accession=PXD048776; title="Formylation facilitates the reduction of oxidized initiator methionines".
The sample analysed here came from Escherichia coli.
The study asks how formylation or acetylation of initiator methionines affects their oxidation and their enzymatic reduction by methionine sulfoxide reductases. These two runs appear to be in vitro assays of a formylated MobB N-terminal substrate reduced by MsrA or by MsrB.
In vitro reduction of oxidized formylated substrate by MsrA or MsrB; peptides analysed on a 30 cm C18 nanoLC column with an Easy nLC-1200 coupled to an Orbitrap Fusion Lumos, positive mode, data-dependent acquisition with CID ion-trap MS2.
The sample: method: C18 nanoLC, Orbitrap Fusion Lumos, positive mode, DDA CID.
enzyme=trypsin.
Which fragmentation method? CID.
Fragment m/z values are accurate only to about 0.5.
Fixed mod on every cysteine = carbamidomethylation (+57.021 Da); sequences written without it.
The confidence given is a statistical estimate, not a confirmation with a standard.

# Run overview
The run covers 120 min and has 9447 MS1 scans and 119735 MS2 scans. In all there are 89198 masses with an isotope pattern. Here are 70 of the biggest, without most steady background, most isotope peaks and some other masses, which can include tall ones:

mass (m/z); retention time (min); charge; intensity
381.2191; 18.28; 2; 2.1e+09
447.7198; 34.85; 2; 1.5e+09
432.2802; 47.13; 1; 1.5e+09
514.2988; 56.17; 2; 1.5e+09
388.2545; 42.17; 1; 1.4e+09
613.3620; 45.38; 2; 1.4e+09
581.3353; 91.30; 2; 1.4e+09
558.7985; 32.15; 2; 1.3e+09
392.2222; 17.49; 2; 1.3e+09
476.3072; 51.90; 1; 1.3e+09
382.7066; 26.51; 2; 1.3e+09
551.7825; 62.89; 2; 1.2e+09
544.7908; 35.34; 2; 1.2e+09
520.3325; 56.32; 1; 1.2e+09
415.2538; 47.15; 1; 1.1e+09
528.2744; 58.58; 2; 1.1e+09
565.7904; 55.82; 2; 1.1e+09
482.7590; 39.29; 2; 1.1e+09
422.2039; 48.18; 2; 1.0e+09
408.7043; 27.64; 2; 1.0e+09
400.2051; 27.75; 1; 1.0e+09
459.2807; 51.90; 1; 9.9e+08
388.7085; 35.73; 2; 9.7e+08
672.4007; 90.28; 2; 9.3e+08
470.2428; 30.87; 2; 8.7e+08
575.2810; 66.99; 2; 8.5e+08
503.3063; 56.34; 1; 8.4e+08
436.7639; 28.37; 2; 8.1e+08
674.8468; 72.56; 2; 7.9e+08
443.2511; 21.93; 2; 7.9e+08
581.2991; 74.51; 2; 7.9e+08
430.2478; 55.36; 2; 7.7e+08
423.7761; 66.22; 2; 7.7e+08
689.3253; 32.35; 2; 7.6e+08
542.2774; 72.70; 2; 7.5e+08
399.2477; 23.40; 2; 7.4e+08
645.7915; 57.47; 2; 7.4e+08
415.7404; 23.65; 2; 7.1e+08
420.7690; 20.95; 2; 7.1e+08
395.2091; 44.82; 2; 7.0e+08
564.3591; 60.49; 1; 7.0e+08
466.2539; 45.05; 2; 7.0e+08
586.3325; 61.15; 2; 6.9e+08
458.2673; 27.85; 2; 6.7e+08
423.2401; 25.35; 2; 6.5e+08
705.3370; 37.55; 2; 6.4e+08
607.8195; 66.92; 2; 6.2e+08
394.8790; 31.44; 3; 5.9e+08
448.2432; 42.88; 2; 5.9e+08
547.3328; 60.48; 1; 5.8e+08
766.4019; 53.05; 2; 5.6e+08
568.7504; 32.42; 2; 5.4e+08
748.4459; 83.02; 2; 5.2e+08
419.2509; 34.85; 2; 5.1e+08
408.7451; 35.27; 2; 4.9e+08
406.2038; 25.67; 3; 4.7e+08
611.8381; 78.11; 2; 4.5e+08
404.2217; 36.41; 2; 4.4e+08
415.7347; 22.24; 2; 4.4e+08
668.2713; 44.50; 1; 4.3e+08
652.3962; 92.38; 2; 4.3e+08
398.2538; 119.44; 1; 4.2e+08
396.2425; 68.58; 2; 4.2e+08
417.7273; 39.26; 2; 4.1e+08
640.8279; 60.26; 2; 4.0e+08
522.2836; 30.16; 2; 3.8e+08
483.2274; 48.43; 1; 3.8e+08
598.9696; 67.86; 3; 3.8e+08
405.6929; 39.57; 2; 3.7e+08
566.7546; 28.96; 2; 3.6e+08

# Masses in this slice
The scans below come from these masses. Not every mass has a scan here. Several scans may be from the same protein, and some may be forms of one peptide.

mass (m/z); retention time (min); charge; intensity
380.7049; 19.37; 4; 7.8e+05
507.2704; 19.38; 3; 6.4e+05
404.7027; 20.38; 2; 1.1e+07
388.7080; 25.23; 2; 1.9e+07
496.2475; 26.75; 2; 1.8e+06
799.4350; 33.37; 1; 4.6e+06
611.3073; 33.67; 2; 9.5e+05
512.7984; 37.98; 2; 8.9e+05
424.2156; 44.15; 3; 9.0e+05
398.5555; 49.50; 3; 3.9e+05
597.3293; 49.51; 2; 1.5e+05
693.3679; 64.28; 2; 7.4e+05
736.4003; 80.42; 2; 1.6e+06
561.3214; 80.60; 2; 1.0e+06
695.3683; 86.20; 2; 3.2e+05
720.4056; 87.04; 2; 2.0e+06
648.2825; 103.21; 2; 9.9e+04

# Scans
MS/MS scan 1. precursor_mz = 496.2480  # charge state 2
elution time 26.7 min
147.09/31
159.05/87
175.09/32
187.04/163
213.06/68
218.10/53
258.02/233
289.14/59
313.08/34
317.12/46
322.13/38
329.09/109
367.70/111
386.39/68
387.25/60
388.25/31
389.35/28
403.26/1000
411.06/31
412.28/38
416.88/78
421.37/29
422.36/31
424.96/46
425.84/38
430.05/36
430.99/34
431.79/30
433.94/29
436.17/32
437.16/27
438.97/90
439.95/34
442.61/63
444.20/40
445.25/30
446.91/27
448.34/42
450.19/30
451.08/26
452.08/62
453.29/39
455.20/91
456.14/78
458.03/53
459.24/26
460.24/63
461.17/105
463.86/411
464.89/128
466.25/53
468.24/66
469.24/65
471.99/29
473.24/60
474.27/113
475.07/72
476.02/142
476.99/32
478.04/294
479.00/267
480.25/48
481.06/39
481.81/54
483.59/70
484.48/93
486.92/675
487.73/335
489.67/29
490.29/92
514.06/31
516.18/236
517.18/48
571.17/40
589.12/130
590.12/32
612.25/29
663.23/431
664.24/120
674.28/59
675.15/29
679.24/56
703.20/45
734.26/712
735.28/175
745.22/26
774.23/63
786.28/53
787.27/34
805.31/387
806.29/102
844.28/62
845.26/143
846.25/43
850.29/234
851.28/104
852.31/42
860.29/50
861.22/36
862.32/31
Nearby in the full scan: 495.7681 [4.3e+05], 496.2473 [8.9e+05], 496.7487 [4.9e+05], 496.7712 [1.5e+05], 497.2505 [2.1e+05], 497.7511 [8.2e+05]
First choice: DAAAM[+15.9949]INAAK
Probability correct: 99%
Runners-up: -
Peaks accounted for: 147.09 = y1, 159.05 = a2, 187.04 = b2, 218.10 = y2, 258.02 = b3, 289.14 = y3, 329.09 = b4, 367.70 = y7^2+, 403.26 = y4 or y8^2+, 458.03 = b5-H2O, 476.02 = b5, 476.99 = b5 M+1, 486.92 = prec-H2O^2+, 516.18 = y5, 517.18 = y5 M+1, 571.17 = b6-H2O, 589.12 = b6, 590.12 = b6 M+1, 663.23 = y6, 664.24 = y6 M+1, 703.20 = b7, 734.26 = y7, 735.28 = y7 M+1, 774.23 = b8, 805.31 = y8, 806.29 = y8 M+1, 845.26 = b9, 846.25 = b9 M+1

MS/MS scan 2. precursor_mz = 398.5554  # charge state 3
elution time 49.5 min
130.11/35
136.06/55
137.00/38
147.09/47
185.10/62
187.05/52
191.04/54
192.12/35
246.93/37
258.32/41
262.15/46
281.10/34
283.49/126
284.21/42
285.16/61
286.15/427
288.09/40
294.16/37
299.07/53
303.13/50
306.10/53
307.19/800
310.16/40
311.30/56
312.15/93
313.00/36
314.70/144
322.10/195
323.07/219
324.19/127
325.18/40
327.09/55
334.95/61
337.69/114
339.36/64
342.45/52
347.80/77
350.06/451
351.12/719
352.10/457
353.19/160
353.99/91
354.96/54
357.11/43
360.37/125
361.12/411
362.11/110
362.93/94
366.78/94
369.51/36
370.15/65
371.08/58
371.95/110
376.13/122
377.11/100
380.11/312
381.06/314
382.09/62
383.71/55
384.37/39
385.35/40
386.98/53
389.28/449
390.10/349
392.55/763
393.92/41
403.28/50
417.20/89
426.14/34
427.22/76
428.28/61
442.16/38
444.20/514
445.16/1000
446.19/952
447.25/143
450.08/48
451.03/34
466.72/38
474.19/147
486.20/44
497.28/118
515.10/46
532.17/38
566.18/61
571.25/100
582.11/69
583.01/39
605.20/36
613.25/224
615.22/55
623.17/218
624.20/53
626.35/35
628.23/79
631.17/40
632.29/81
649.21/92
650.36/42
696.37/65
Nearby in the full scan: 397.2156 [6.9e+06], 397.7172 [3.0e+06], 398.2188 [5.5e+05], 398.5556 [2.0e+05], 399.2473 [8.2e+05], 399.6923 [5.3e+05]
First choice: SLHLN[+0.9840]GPIVDK
Probability correct: 90%
Runners-up: -
Peaks accounted for: 147.09 = y1, 262.15 = y2, 283.49 = b5^2+, 286.15 = y5^2+, 312.15 = b6^2+, 314.70 = y6^2+, 361.12 = y3, 362.11 = y3 M+1, 392.55 = prec-H2O^3+, 417.20 = b8^2+, 474.19 = y4, 497.28 = y9^2+, 566.18 = b5, 571.25 = y5, 623.17 = b6, 624.20 = b6 M+1, 628.23 = y6

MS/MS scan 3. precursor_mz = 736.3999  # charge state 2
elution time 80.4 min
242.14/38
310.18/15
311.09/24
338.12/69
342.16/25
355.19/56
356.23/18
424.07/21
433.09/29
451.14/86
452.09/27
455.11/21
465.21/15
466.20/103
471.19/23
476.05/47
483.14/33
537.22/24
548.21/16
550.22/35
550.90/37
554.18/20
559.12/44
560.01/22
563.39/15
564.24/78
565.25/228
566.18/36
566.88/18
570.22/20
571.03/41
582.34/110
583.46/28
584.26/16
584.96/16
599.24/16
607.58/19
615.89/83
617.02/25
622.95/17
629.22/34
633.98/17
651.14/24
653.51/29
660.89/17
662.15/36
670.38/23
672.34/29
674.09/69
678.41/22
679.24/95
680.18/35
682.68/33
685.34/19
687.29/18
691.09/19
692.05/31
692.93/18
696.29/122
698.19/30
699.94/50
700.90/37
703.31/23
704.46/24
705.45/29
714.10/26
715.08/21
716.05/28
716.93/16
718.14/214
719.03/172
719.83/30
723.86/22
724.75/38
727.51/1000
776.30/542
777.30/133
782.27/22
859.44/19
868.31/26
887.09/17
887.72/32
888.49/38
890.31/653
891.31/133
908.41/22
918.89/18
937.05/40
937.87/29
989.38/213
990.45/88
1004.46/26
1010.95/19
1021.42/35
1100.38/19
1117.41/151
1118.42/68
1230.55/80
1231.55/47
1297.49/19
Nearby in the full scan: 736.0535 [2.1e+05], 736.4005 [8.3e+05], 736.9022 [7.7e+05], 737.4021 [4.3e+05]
First choice: QLIQVNPDILM[+31.9898]R
Probability correct: 90%
Runners-up: -
Peaks accounted for: 242.14 = b2, 355.19 = b3, 356.23 = b3 M+1, 433.09 = y3-H2O, 451.14 = y3, 452.09 = y3 M+1, 455.11 = a4, 466.20 = b4-NH3, 483.14 = b4, 554.18 = a5, 565.25 = b5-NH3, 566.18 = b5-NH3 M+1, 582.34 = b5, 583.46 = b5 M+1, 615.89 = y10^2+, 679.24 = y5, 680.18 = y5 M+1, 696.29 = b6, 727.51 = prec-H2O^2+, 776.30 = y6, 777.30 = y6 M+1, 890.31 = y7, 891.31 = y7 M+1, 908.41 = b8, 989.38 = y8, 990.45 = y8 M+1, 1004.46 = b9-NH3, 1021.42 = b9, 1117.41 = y9, 1118.42 = y9 M+1, 1230.55 = y10, 1231.55 = y10 M+1

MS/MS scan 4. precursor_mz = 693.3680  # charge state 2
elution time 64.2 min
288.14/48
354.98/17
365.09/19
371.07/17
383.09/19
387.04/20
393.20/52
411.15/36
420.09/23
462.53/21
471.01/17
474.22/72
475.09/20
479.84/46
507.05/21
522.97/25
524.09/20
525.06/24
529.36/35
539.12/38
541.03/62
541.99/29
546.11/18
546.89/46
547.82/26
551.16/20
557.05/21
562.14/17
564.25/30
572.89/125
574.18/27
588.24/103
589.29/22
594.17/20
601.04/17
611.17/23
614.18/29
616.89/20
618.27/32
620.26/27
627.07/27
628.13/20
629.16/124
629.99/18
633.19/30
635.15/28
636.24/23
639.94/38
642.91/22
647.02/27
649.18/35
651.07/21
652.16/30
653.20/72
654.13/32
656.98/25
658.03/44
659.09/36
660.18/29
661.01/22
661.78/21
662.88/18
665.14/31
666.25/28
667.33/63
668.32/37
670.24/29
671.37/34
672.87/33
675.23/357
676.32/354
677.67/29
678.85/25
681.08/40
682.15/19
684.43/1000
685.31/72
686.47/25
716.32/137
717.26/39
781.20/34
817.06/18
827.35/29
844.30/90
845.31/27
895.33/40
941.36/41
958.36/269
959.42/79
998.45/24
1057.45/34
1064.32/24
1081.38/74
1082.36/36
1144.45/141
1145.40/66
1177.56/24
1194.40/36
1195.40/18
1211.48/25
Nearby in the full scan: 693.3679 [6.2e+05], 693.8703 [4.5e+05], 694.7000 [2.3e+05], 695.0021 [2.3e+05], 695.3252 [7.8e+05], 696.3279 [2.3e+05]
First choice: QLSVNQQNWLR
Probability correct: 99%
Runners-up: -
Peaks accounted for: 288.14 = y2, 411.15 = b4-NH3, 474.22 = y3, 475.09 = y3 M+1, 572.89 = y9^2+, 588.24 = y4, 589.29 = y4 M+1, 629.16 = y10^2+, 670.24 = b6, 684.43 = prec-H2O^2+, 716.32 = y5, 717.26 = y5 M+1, 827.35 = y6-NH3, 844.30 = y6, 845.31 = y6 M+1, 895.33 = b8-NH3, 941.36 = y7-NH3, 958.36 = y7, 959.42 = y7 M+1, 1057.45 = y8, 1144.45 = y9, 1145.40 = y9 M+1, 1211.48 = b10

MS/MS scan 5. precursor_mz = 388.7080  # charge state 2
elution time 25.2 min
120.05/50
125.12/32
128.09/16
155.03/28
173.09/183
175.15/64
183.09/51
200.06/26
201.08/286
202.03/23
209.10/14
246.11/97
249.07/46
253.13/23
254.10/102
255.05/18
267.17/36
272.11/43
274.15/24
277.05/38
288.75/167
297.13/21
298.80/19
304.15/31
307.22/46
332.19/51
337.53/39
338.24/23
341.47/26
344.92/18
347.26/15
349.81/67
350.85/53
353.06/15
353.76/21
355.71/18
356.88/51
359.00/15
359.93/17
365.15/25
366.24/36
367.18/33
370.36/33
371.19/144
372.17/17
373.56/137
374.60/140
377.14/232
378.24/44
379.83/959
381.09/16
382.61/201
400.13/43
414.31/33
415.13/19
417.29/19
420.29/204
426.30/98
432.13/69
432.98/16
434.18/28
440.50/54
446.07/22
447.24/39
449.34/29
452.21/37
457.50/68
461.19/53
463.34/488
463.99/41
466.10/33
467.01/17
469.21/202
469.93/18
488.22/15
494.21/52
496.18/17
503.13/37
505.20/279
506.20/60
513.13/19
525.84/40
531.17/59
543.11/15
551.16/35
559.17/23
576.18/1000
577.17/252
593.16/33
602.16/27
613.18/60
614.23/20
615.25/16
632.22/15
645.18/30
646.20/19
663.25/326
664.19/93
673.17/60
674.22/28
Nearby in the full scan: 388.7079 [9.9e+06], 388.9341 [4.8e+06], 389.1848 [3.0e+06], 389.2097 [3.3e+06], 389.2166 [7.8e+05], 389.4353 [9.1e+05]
First choice: LSAQMAR
Probability correct: 99%
Runners-up: -
Peaks accounted for: 173.09 = a2, 175.15 = y1, 183.09 = b2-H2O, 201.08 = b2, 246.11 = y2, 254.10 = b3-H2O, 272.11 = b3, 288.75 = y5^2+, 377.14 = y3, 378.24 = y3 M+1, 379.83 = prec-H2O^2+, 400.13 = b4, 505.20 = y4, 506.20 = y4 M+1, 531.17 = b5, 559.17 = y5-NH3, 576.18 = y5, 577.17 = y5 M+1, 602.16 = b6, 663.25 = y6, 664.19 = y6 M+1

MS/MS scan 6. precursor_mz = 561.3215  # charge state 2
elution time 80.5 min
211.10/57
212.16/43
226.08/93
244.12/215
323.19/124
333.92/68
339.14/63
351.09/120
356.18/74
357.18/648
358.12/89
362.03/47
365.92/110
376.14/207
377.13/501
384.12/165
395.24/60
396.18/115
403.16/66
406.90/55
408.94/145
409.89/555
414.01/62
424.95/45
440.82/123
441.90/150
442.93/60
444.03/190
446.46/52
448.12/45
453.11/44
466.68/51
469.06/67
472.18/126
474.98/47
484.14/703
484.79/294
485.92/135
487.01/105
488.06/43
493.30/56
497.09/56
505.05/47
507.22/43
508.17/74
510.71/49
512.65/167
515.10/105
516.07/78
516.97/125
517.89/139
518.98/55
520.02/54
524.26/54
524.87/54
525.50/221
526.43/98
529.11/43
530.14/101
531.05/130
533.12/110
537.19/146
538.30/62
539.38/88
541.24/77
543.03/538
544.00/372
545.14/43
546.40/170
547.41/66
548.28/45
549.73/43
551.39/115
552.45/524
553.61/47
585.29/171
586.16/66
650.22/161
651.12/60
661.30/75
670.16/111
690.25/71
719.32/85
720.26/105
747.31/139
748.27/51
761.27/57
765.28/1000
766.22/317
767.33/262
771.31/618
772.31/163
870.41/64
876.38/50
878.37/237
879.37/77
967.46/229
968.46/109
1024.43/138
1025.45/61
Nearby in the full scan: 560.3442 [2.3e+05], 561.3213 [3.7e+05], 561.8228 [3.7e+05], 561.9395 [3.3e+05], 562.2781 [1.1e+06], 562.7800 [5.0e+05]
First choice: PGPVWIDIPK
Probability correct: 99%
Runners-up: -
Peaks accounted for: 226.08 = y2-H2O, 244.12 = y2, 323.19 = a4, 339.14 = y3-H2O, 351.09 = b4, 357.18 = y3, 358.12 = y3 M+1, 472.18 = y4, 484.14 = y8^2+, 537.19 = b5, 538.30 = b5 M+1, 552.45 = prec-H2O^2+, 585.29 = y5, 586.16 = y5 M+1, 650.22 = b6, 651.12 = b6 M+1, 747.31 = b7-H2O, 748.27 = b7-H2O M+1, 765.28 = b7, 766.22 = b7 M+1, 771.31 = y6, 772.31 = y6 M+1, 870.41 = y7, 878.37 = b8, 879.37 = b8 M+1, 967.46 = y8, 968.46 = y8 M+1, 1024.43 = y9, 1025.45 = y9 M+1

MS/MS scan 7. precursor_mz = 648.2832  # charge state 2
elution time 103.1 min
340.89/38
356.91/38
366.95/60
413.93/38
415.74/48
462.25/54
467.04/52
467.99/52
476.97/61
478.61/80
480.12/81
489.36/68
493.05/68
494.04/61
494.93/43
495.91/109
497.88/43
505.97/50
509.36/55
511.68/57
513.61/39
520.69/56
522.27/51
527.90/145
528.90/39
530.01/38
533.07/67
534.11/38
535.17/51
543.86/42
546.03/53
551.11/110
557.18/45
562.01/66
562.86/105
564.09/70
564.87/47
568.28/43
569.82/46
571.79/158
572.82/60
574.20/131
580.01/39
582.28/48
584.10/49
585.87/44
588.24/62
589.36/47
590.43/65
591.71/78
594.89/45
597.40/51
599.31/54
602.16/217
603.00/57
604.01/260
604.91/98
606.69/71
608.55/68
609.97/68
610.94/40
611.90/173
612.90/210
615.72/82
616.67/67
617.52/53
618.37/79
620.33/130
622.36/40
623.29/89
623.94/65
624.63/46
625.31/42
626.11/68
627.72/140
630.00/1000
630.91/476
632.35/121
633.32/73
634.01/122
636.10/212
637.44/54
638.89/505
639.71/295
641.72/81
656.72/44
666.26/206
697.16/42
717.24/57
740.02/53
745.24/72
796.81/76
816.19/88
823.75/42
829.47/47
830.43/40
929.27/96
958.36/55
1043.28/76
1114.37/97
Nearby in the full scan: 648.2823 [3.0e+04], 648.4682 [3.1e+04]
First choice: GFFDYDALNAY
Probability correct: 98%
Runners-up: -
Peaks accounted for: 366.95 = y3, 467.04 = b4, 480.12 = y4, 551.11 = y5, 602.16 = a5, 630.00 = b5, 630.91 = b5 M+1, 638.89 = prec-H2O^2+, 666.26 = y6, 745.24 = b6, 816.19 = b7, 929.27 = b8, 1043.28 = b9, 1114.37 = b10

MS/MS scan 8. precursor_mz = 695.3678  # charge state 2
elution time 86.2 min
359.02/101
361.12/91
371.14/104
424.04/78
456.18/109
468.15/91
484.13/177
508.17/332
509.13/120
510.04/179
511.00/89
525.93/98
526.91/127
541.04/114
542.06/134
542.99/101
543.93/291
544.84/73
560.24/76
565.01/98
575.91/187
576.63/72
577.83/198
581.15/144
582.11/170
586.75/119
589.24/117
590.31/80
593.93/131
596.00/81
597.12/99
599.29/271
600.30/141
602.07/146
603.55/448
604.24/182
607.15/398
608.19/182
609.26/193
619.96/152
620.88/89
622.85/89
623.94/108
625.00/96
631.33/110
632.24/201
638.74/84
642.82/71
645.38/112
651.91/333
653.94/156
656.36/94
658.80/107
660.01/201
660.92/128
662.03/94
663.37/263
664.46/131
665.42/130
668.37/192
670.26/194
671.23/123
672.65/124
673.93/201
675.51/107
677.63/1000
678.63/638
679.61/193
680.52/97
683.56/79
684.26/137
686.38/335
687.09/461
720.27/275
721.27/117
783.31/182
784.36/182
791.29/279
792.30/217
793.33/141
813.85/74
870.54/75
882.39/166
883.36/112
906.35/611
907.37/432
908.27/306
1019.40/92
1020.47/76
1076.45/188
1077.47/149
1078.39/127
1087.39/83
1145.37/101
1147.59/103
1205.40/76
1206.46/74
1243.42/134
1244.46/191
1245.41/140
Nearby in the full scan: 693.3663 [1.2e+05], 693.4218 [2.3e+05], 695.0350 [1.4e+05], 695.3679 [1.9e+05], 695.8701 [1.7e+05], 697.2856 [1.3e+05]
First choice: LAEGLDALVM[+15.9949]DVK
Probability correct: 99%
Runners-up: -
Peaks accounted for: 361.12 = y3, 371.14 = b4, 456.18 = a5, 484.13 = b5, 508.17 = y4, 509.13 = y4 M+1, 581.15 = b6-H2O, 589.24 = y5-H2O, 599.29 = b6, 600.30 = b6 M+1, 603.55 = y11^2+, 607.15 = y5, 608.19 = y5 M+1, 638.74 = y12^2+, 670.26 = b7, 686.38 = prec-H2O^2+, 687.09 = prec-NH3^2+, 720.27 = y6, 721.27 = y6 M+1, 783.31 = b8, 791.29 = y7, 882.39 = b9, 883.36 = b9 M+1, 906.35 = y8, 907.37 = y8 M+1, 1019.40 = y9, 1020.47 = y9 M+1, 1076.45 = y10, 1077.47 = y10 M+1, 1205.40 = y11

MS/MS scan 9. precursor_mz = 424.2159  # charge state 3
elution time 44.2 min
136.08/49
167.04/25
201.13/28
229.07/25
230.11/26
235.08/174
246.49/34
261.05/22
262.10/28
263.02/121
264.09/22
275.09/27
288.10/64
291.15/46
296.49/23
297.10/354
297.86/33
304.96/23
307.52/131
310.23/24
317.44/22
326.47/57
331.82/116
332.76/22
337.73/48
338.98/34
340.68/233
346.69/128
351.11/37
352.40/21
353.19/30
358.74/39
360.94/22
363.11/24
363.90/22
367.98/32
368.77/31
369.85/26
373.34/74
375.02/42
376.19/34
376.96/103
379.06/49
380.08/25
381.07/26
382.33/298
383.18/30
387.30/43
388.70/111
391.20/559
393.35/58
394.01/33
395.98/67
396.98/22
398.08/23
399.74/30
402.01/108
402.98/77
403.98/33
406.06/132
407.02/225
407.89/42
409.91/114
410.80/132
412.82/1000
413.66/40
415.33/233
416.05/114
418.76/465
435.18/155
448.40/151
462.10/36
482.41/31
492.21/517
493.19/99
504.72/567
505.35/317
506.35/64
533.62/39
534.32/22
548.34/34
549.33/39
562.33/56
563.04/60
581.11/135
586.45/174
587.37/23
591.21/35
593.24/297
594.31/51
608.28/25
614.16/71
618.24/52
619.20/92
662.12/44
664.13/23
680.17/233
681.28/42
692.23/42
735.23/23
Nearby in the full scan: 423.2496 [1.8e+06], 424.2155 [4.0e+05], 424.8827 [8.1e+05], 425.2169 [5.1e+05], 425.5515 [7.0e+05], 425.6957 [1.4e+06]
First choice: VYIFEN[+0.9840]GGDKK
Probability correct: 30%
Runners-up: -
Peaks accounted for: 136.08 = immonium Y, 235.08 = a2, 263.02 = b2, 391.20 = y10^3+, 412.82 = b7^2+, 448.40 = y8^2+, 504.72 = y9^2+, 586.45 = y10^2+, 619.20 = y6

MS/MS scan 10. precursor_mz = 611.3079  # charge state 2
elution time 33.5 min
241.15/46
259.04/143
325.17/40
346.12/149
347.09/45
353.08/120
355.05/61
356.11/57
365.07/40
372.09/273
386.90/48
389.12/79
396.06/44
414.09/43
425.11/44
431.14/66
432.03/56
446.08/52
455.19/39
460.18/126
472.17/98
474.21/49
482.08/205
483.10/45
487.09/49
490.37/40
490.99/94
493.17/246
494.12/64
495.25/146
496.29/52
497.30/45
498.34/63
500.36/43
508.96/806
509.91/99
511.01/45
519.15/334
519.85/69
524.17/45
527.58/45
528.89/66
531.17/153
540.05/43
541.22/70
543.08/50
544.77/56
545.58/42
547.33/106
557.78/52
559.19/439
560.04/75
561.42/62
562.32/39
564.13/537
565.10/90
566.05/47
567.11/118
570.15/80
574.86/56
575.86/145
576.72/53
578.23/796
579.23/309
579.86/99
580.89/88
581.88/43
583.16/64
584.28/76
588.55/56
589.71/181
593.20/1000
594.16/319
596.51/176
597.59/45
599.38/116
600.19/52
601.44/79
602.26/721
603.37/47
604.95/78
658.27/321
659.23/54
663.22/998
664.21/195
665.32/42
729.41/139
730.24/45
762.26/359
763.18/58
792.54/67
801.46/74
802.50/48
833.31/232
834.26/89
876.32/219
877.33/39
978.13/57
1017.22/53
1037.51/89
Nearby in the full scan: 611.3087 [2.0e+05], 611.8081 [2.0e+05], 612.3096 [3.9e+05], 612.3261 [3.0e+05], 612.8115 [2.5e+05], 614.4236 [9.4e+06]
First choice: ALGM[+15.9949]AVVAM[+15.9949]GGGR
Probability correct: 99%
Runners-up: -
Peaks accounted for: 346.12 = y4, 372.09 = b4-NH3, 389.12 = b4, 460.18 = b5, 493.17 = y5, 494.12 = y5 M+1, 519.15 = y11^2+, 531.17 = a6, 541.22 = b6-H2O, 559.19 = b6, 560.04 = b6 M+1, 564.13 = y6, 565.10 = y6 M+1, 575.86 = y12^2+, 602.26 = prec-H2O^2+, 658.27 = b7, 659.23 = b7 M+1, 663.22 = y7, 664.21 = y7 M+1, 729.41 = b8, 730.24 = b8 M+1, 762.26 = y8, 763.18 = y8 M+1, 833.31 = y9, 834.26 = y9 M+1, 876.32 = b9, 877.33 = b9 M+1, 1037.51 = y11

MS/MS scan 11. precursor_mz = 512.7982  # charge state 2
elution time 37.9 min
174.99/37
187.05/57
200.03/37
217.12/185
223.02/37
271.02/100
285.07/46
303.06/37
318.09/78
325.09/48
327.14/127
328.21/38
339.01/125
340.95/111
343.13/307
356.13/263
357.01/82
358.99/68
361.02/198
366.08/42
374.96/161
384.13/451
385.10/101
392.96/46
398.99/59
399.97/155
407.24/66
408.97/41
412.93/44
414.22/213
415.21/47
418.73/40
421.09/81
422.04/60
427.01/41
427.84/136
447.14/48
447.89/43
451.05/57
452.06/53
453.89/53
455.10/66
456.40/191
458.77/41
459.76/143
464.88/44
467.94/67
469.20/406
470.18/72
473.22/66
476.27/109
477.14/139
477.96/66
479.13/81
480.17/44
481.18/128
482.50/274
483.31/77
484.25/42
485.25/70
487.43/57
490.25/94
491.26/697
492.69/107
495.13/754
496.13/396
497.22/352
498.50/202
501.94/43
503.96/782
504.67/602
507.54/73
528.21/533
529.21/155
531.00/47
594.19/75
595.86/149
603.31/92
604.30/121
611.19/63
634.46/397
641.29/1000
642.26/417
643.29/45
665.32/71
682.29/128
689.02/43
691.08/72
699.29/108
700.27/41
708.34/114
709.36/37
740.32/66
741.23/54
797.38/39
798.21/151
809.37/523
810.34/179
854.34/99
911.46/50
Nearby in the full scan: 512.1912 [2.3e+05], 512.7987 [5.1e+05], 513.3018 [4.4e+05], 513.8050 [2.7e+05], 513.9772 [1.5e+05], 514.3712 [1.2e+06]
First choice: LGGGVINAPAR
Probability correct: 99%
Runners-up: -
Peaks accounted for: 174.99 = y1, 200.03 = a3, 285.07 = b4, 325.09 = y3-H2O, 343.13 = y3, 356.13 = a5, 366.08 = b5-H2O, 384.13 = b5, 385.10 = b5 M+1, 414.22 = y4, 415.21 = y4 M+1, 427.84 = y9^2+, 456.40 = y10^2+, 503.96 = prec-H2O^2+, 504.67 = prec-NH3^2+, 528.21 = y5, 529.21 = y5 M+1, 594.19 = b7-NH3, 611.19 = b7, 641.29 = y6, 642.26 = y6 M+1, 665.32 = b8-NH3, 682.29 = b8, 740.32 = y7, 797.38 = y8, 854.34 = y9, 911.46 = y10

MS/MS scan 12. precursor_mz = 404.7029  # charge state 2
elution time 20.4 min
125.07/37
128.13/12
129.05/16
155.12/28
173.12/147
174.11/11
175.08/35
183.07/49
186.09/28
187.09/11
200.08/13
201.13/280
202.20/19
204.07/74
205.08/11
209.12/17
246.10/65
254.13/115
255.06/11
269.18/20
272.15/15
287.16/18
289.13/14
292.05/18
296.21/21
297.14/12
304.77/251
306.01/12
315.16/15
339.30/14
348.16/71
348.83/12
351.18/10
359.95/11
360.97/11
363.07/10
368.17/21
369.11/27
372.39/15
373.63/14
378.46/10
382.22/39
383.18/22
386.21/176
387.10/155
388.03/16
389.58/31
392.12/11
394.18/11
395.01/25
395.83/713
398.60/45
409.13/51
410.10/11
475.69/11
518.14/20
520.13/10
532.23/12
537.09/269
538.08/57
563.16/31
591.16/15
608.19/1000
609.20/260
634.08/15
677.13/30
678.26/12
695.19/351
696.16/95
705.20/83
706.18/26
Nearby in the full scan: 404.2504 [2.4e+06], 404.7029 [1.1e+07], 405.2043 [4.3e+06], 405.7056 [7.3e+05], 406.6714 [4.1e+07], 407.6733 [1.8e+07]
Against scan 5, this peptide measures about 31.99 Da heavier. The peaks in common include scan 5's b2, y1 and y2. Shifted by that mass, divided by the ion's charge: that scan's b5 to 563.16, y3 to 409.13, y4 to 537.09, y5 to 608.19, y5^2+ to 304.77.
First choice: LSAQM[+31.9898]AR
Probability correct: 90%
Runners-up: -
Peaks accounted for: 173.12 = a2, 175.08 = y1, 183.07 = b2-H2O, 201.13 = b2, 246.10 = y2, 254.13 = b3-H2O, 304.77 = y5^2+, 348.16 = y6^2+, 382.22 = b4-H2O, 395.83 = prec-H2O^2+, 409.13 = y3, 410.10 = y3 M+1, 537.09 = y4, 538.08 = y4 M+1, 563.16 = b5, 608.19 = y5, 609.20 = y5 M+1, 695.19 = y6, 696.16 = y6 M+1

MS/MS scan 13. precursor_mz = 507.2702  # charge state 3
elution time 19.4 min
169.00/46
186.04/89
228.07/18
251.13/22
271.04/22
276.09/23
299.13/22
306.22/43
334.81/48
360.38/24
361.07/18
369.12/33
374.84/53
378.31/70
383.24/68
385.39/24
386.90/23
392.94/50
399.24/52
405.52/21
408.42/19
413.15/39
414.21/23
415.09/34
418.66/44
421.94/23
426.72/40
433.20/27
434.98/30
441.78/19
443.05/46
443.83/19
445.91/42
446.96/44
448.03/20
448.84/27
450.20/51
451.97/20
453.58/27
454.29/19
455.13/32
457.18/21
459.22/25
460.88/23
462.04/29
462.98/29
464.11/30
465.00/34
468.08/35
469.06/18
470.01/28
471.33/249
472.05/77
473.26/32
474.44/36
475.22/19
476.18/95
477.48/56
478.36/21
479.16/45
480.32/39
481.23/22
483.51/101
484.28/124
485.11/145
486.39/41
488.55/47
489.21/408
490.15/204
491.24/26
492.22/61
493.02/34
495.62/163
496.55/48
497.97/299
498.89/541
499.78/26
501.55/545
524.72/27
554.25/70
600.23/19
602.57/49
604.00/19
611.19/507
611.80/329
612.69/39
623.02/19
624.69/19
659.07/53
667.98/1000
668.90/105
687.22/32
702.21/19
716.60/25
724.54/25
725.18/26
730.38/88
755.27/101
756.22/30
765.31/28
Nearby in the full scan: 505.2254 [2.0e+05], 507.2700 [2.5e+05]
First choice: ANINRPVSGPTHEK
Probability correct: 99%
Runners-up: -
Peaks accounted for: 186.04 = b2, 276.09 = y2, 299.13 = b3, 476.18 = y9^2+, 483.51 = y13^3+, 501.55 = prec-H2O^3+, 611.19 = y5, 611.80 = y11^2+, 667.98 = y12^2+, 755.27 = y7, 756.22 = y7 M+1, 765.31 = b7

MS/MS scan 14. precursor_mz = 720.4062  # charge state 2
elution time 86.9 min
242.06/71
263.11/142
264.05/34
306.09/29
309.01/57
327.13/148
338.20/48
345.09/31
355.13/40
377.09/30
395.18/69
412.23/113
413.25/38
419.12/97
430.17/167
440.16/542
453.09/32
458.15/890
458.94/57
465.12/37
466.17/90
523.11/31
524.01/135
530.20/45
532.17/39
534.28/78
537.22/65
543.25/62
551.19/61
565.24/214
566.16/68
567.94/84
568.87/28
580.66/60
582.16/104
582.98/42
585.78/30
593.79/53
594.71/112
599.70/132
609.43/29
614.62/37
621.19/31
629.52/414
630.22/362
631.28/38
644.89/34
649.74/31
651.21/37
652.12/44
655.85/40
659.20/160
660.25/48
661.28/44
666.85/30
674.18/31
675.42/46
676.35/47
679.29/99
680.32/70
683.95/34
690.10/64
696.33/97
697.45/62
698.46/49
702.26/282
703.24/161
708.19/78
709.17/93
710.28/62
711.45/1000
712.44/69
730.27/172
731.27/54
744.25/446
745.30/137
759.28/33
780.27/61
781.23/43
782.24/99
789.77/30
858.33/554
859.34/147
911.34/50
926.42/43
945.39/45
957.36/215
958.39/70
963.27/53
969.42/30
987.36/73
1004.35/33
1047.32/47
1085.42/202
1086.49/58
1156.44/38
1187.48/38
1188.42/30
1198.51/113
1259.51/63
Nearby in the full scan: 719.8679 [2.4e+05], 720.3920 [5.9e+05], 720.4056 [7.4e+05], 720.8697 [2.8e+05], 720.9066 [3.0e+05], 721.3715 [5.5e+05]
Relative to scan 3, the neutral mass is about 31.99 Da lighter. Recurring here: that scan's b2, b3, b5 and b6. Moved by the same mass: that scan's y3 to 419.12, y6 to 744.25, y7 to 858.33, y8 to 957.36, y9 to 1085.42.
First choice: QLIQVNPDILMR
Probability correct: 99%
Runners-up: -
Peaks accounted for: 242.06 = b2, 306.09 = y2, 327.13 = a3, 355.13 = b3, 419.12 = y3, 465.12 = b4-H2O, 466.17 = b4-NH3, 532.17 = y4, 565.24 = b5-NH3, 566.16 = b5-NH3 M+1, 582.16 = b5, 582.98 = b5 M+1, 599.70 = y10^2+, 630.22 = y5-NH3, 631.28 = y5-NH3 M+1, 679.29 = b6-NH3, 696.33 = b6, 711.45 = prec-H2O^2+, 744.25 = y6, 745.30 = y6 M+1, 858.33 = y7, 859.34 = y7 M+1, 957.36 = y8, 958.39 = y8 M+1, 1004.35 = b9-NH3, 1085.42 = y9, 1086.49 = y9 M+1, 1198.51 = y10

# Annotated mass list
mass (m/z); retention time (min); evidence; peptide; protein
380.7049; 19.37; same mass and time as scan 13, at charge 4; ANINRPVSGPTHEK; yghU
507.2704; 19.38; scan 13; ANINRPVSGPTHEK; yghU
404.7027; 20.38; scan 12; LSAQM[+31.9898]AR; crp
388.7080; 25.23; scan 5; LSAQMAR; crp
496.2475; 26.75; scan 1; DAAAM[+15.9949]INAAK; ilvB
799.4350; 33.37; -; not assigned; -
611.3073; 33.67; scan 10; ALGM[+15.9949]AVVAM[+15.9949]GGGR; deoA
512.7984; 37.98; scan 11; LGGGVINAPAR; ilvB
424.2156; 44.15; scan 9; VYIFEN[+0.9840]GGDKK (only a guess); ppk, if the peptide is right
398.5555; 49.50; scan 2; SLHLN[+0.9840]GPIVDK; deoA
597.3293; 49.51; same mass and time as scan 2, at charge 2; SLHLN[+0.9840]GPIVDK; deoA
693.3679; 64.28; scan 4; QLSVNQQNWLR; ppk
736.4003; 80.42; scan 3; QLIQVNPDILM[+31.9898]R; crp
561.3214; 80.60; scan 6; PGPVWIDIPK; ilvB
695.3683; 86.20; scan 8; LAEGLDALVM[+15.9949]DVK; deoA
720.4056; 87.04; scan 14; QLIQVNPDILMR; crp
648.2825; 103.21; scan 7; GFFDYDALNAY; ppk

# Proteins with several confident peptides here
- Scans 1, 6 and 11: 3 peptides of Acetolactate synthase isozyme 1 large subunit (ilvB, P08142). These scans cover residues 163-172, 203-212 and 218-228 of its 562 residues.
- Scans 2, 8 and 10: 3 peptides of Thymidine phosphorylase (deoA, P07650). These scans cover residues 74-84, 192-204 and 358-370 of its 440 residues.
- Scans 3, 5, 12 and 14: 2 peptides of cAMP-activated global transcriptional regulator CRP (crp, P0ACK0). These scans cover residues 105-123 of its 210 residues.
- Scans 4 and 7: 2 peptides of Polyphosphate kinase (ppk, P0A7B2). These scans cover residues 114-124 and 213-223 of its 688 residues. Scan 9 may belong here too.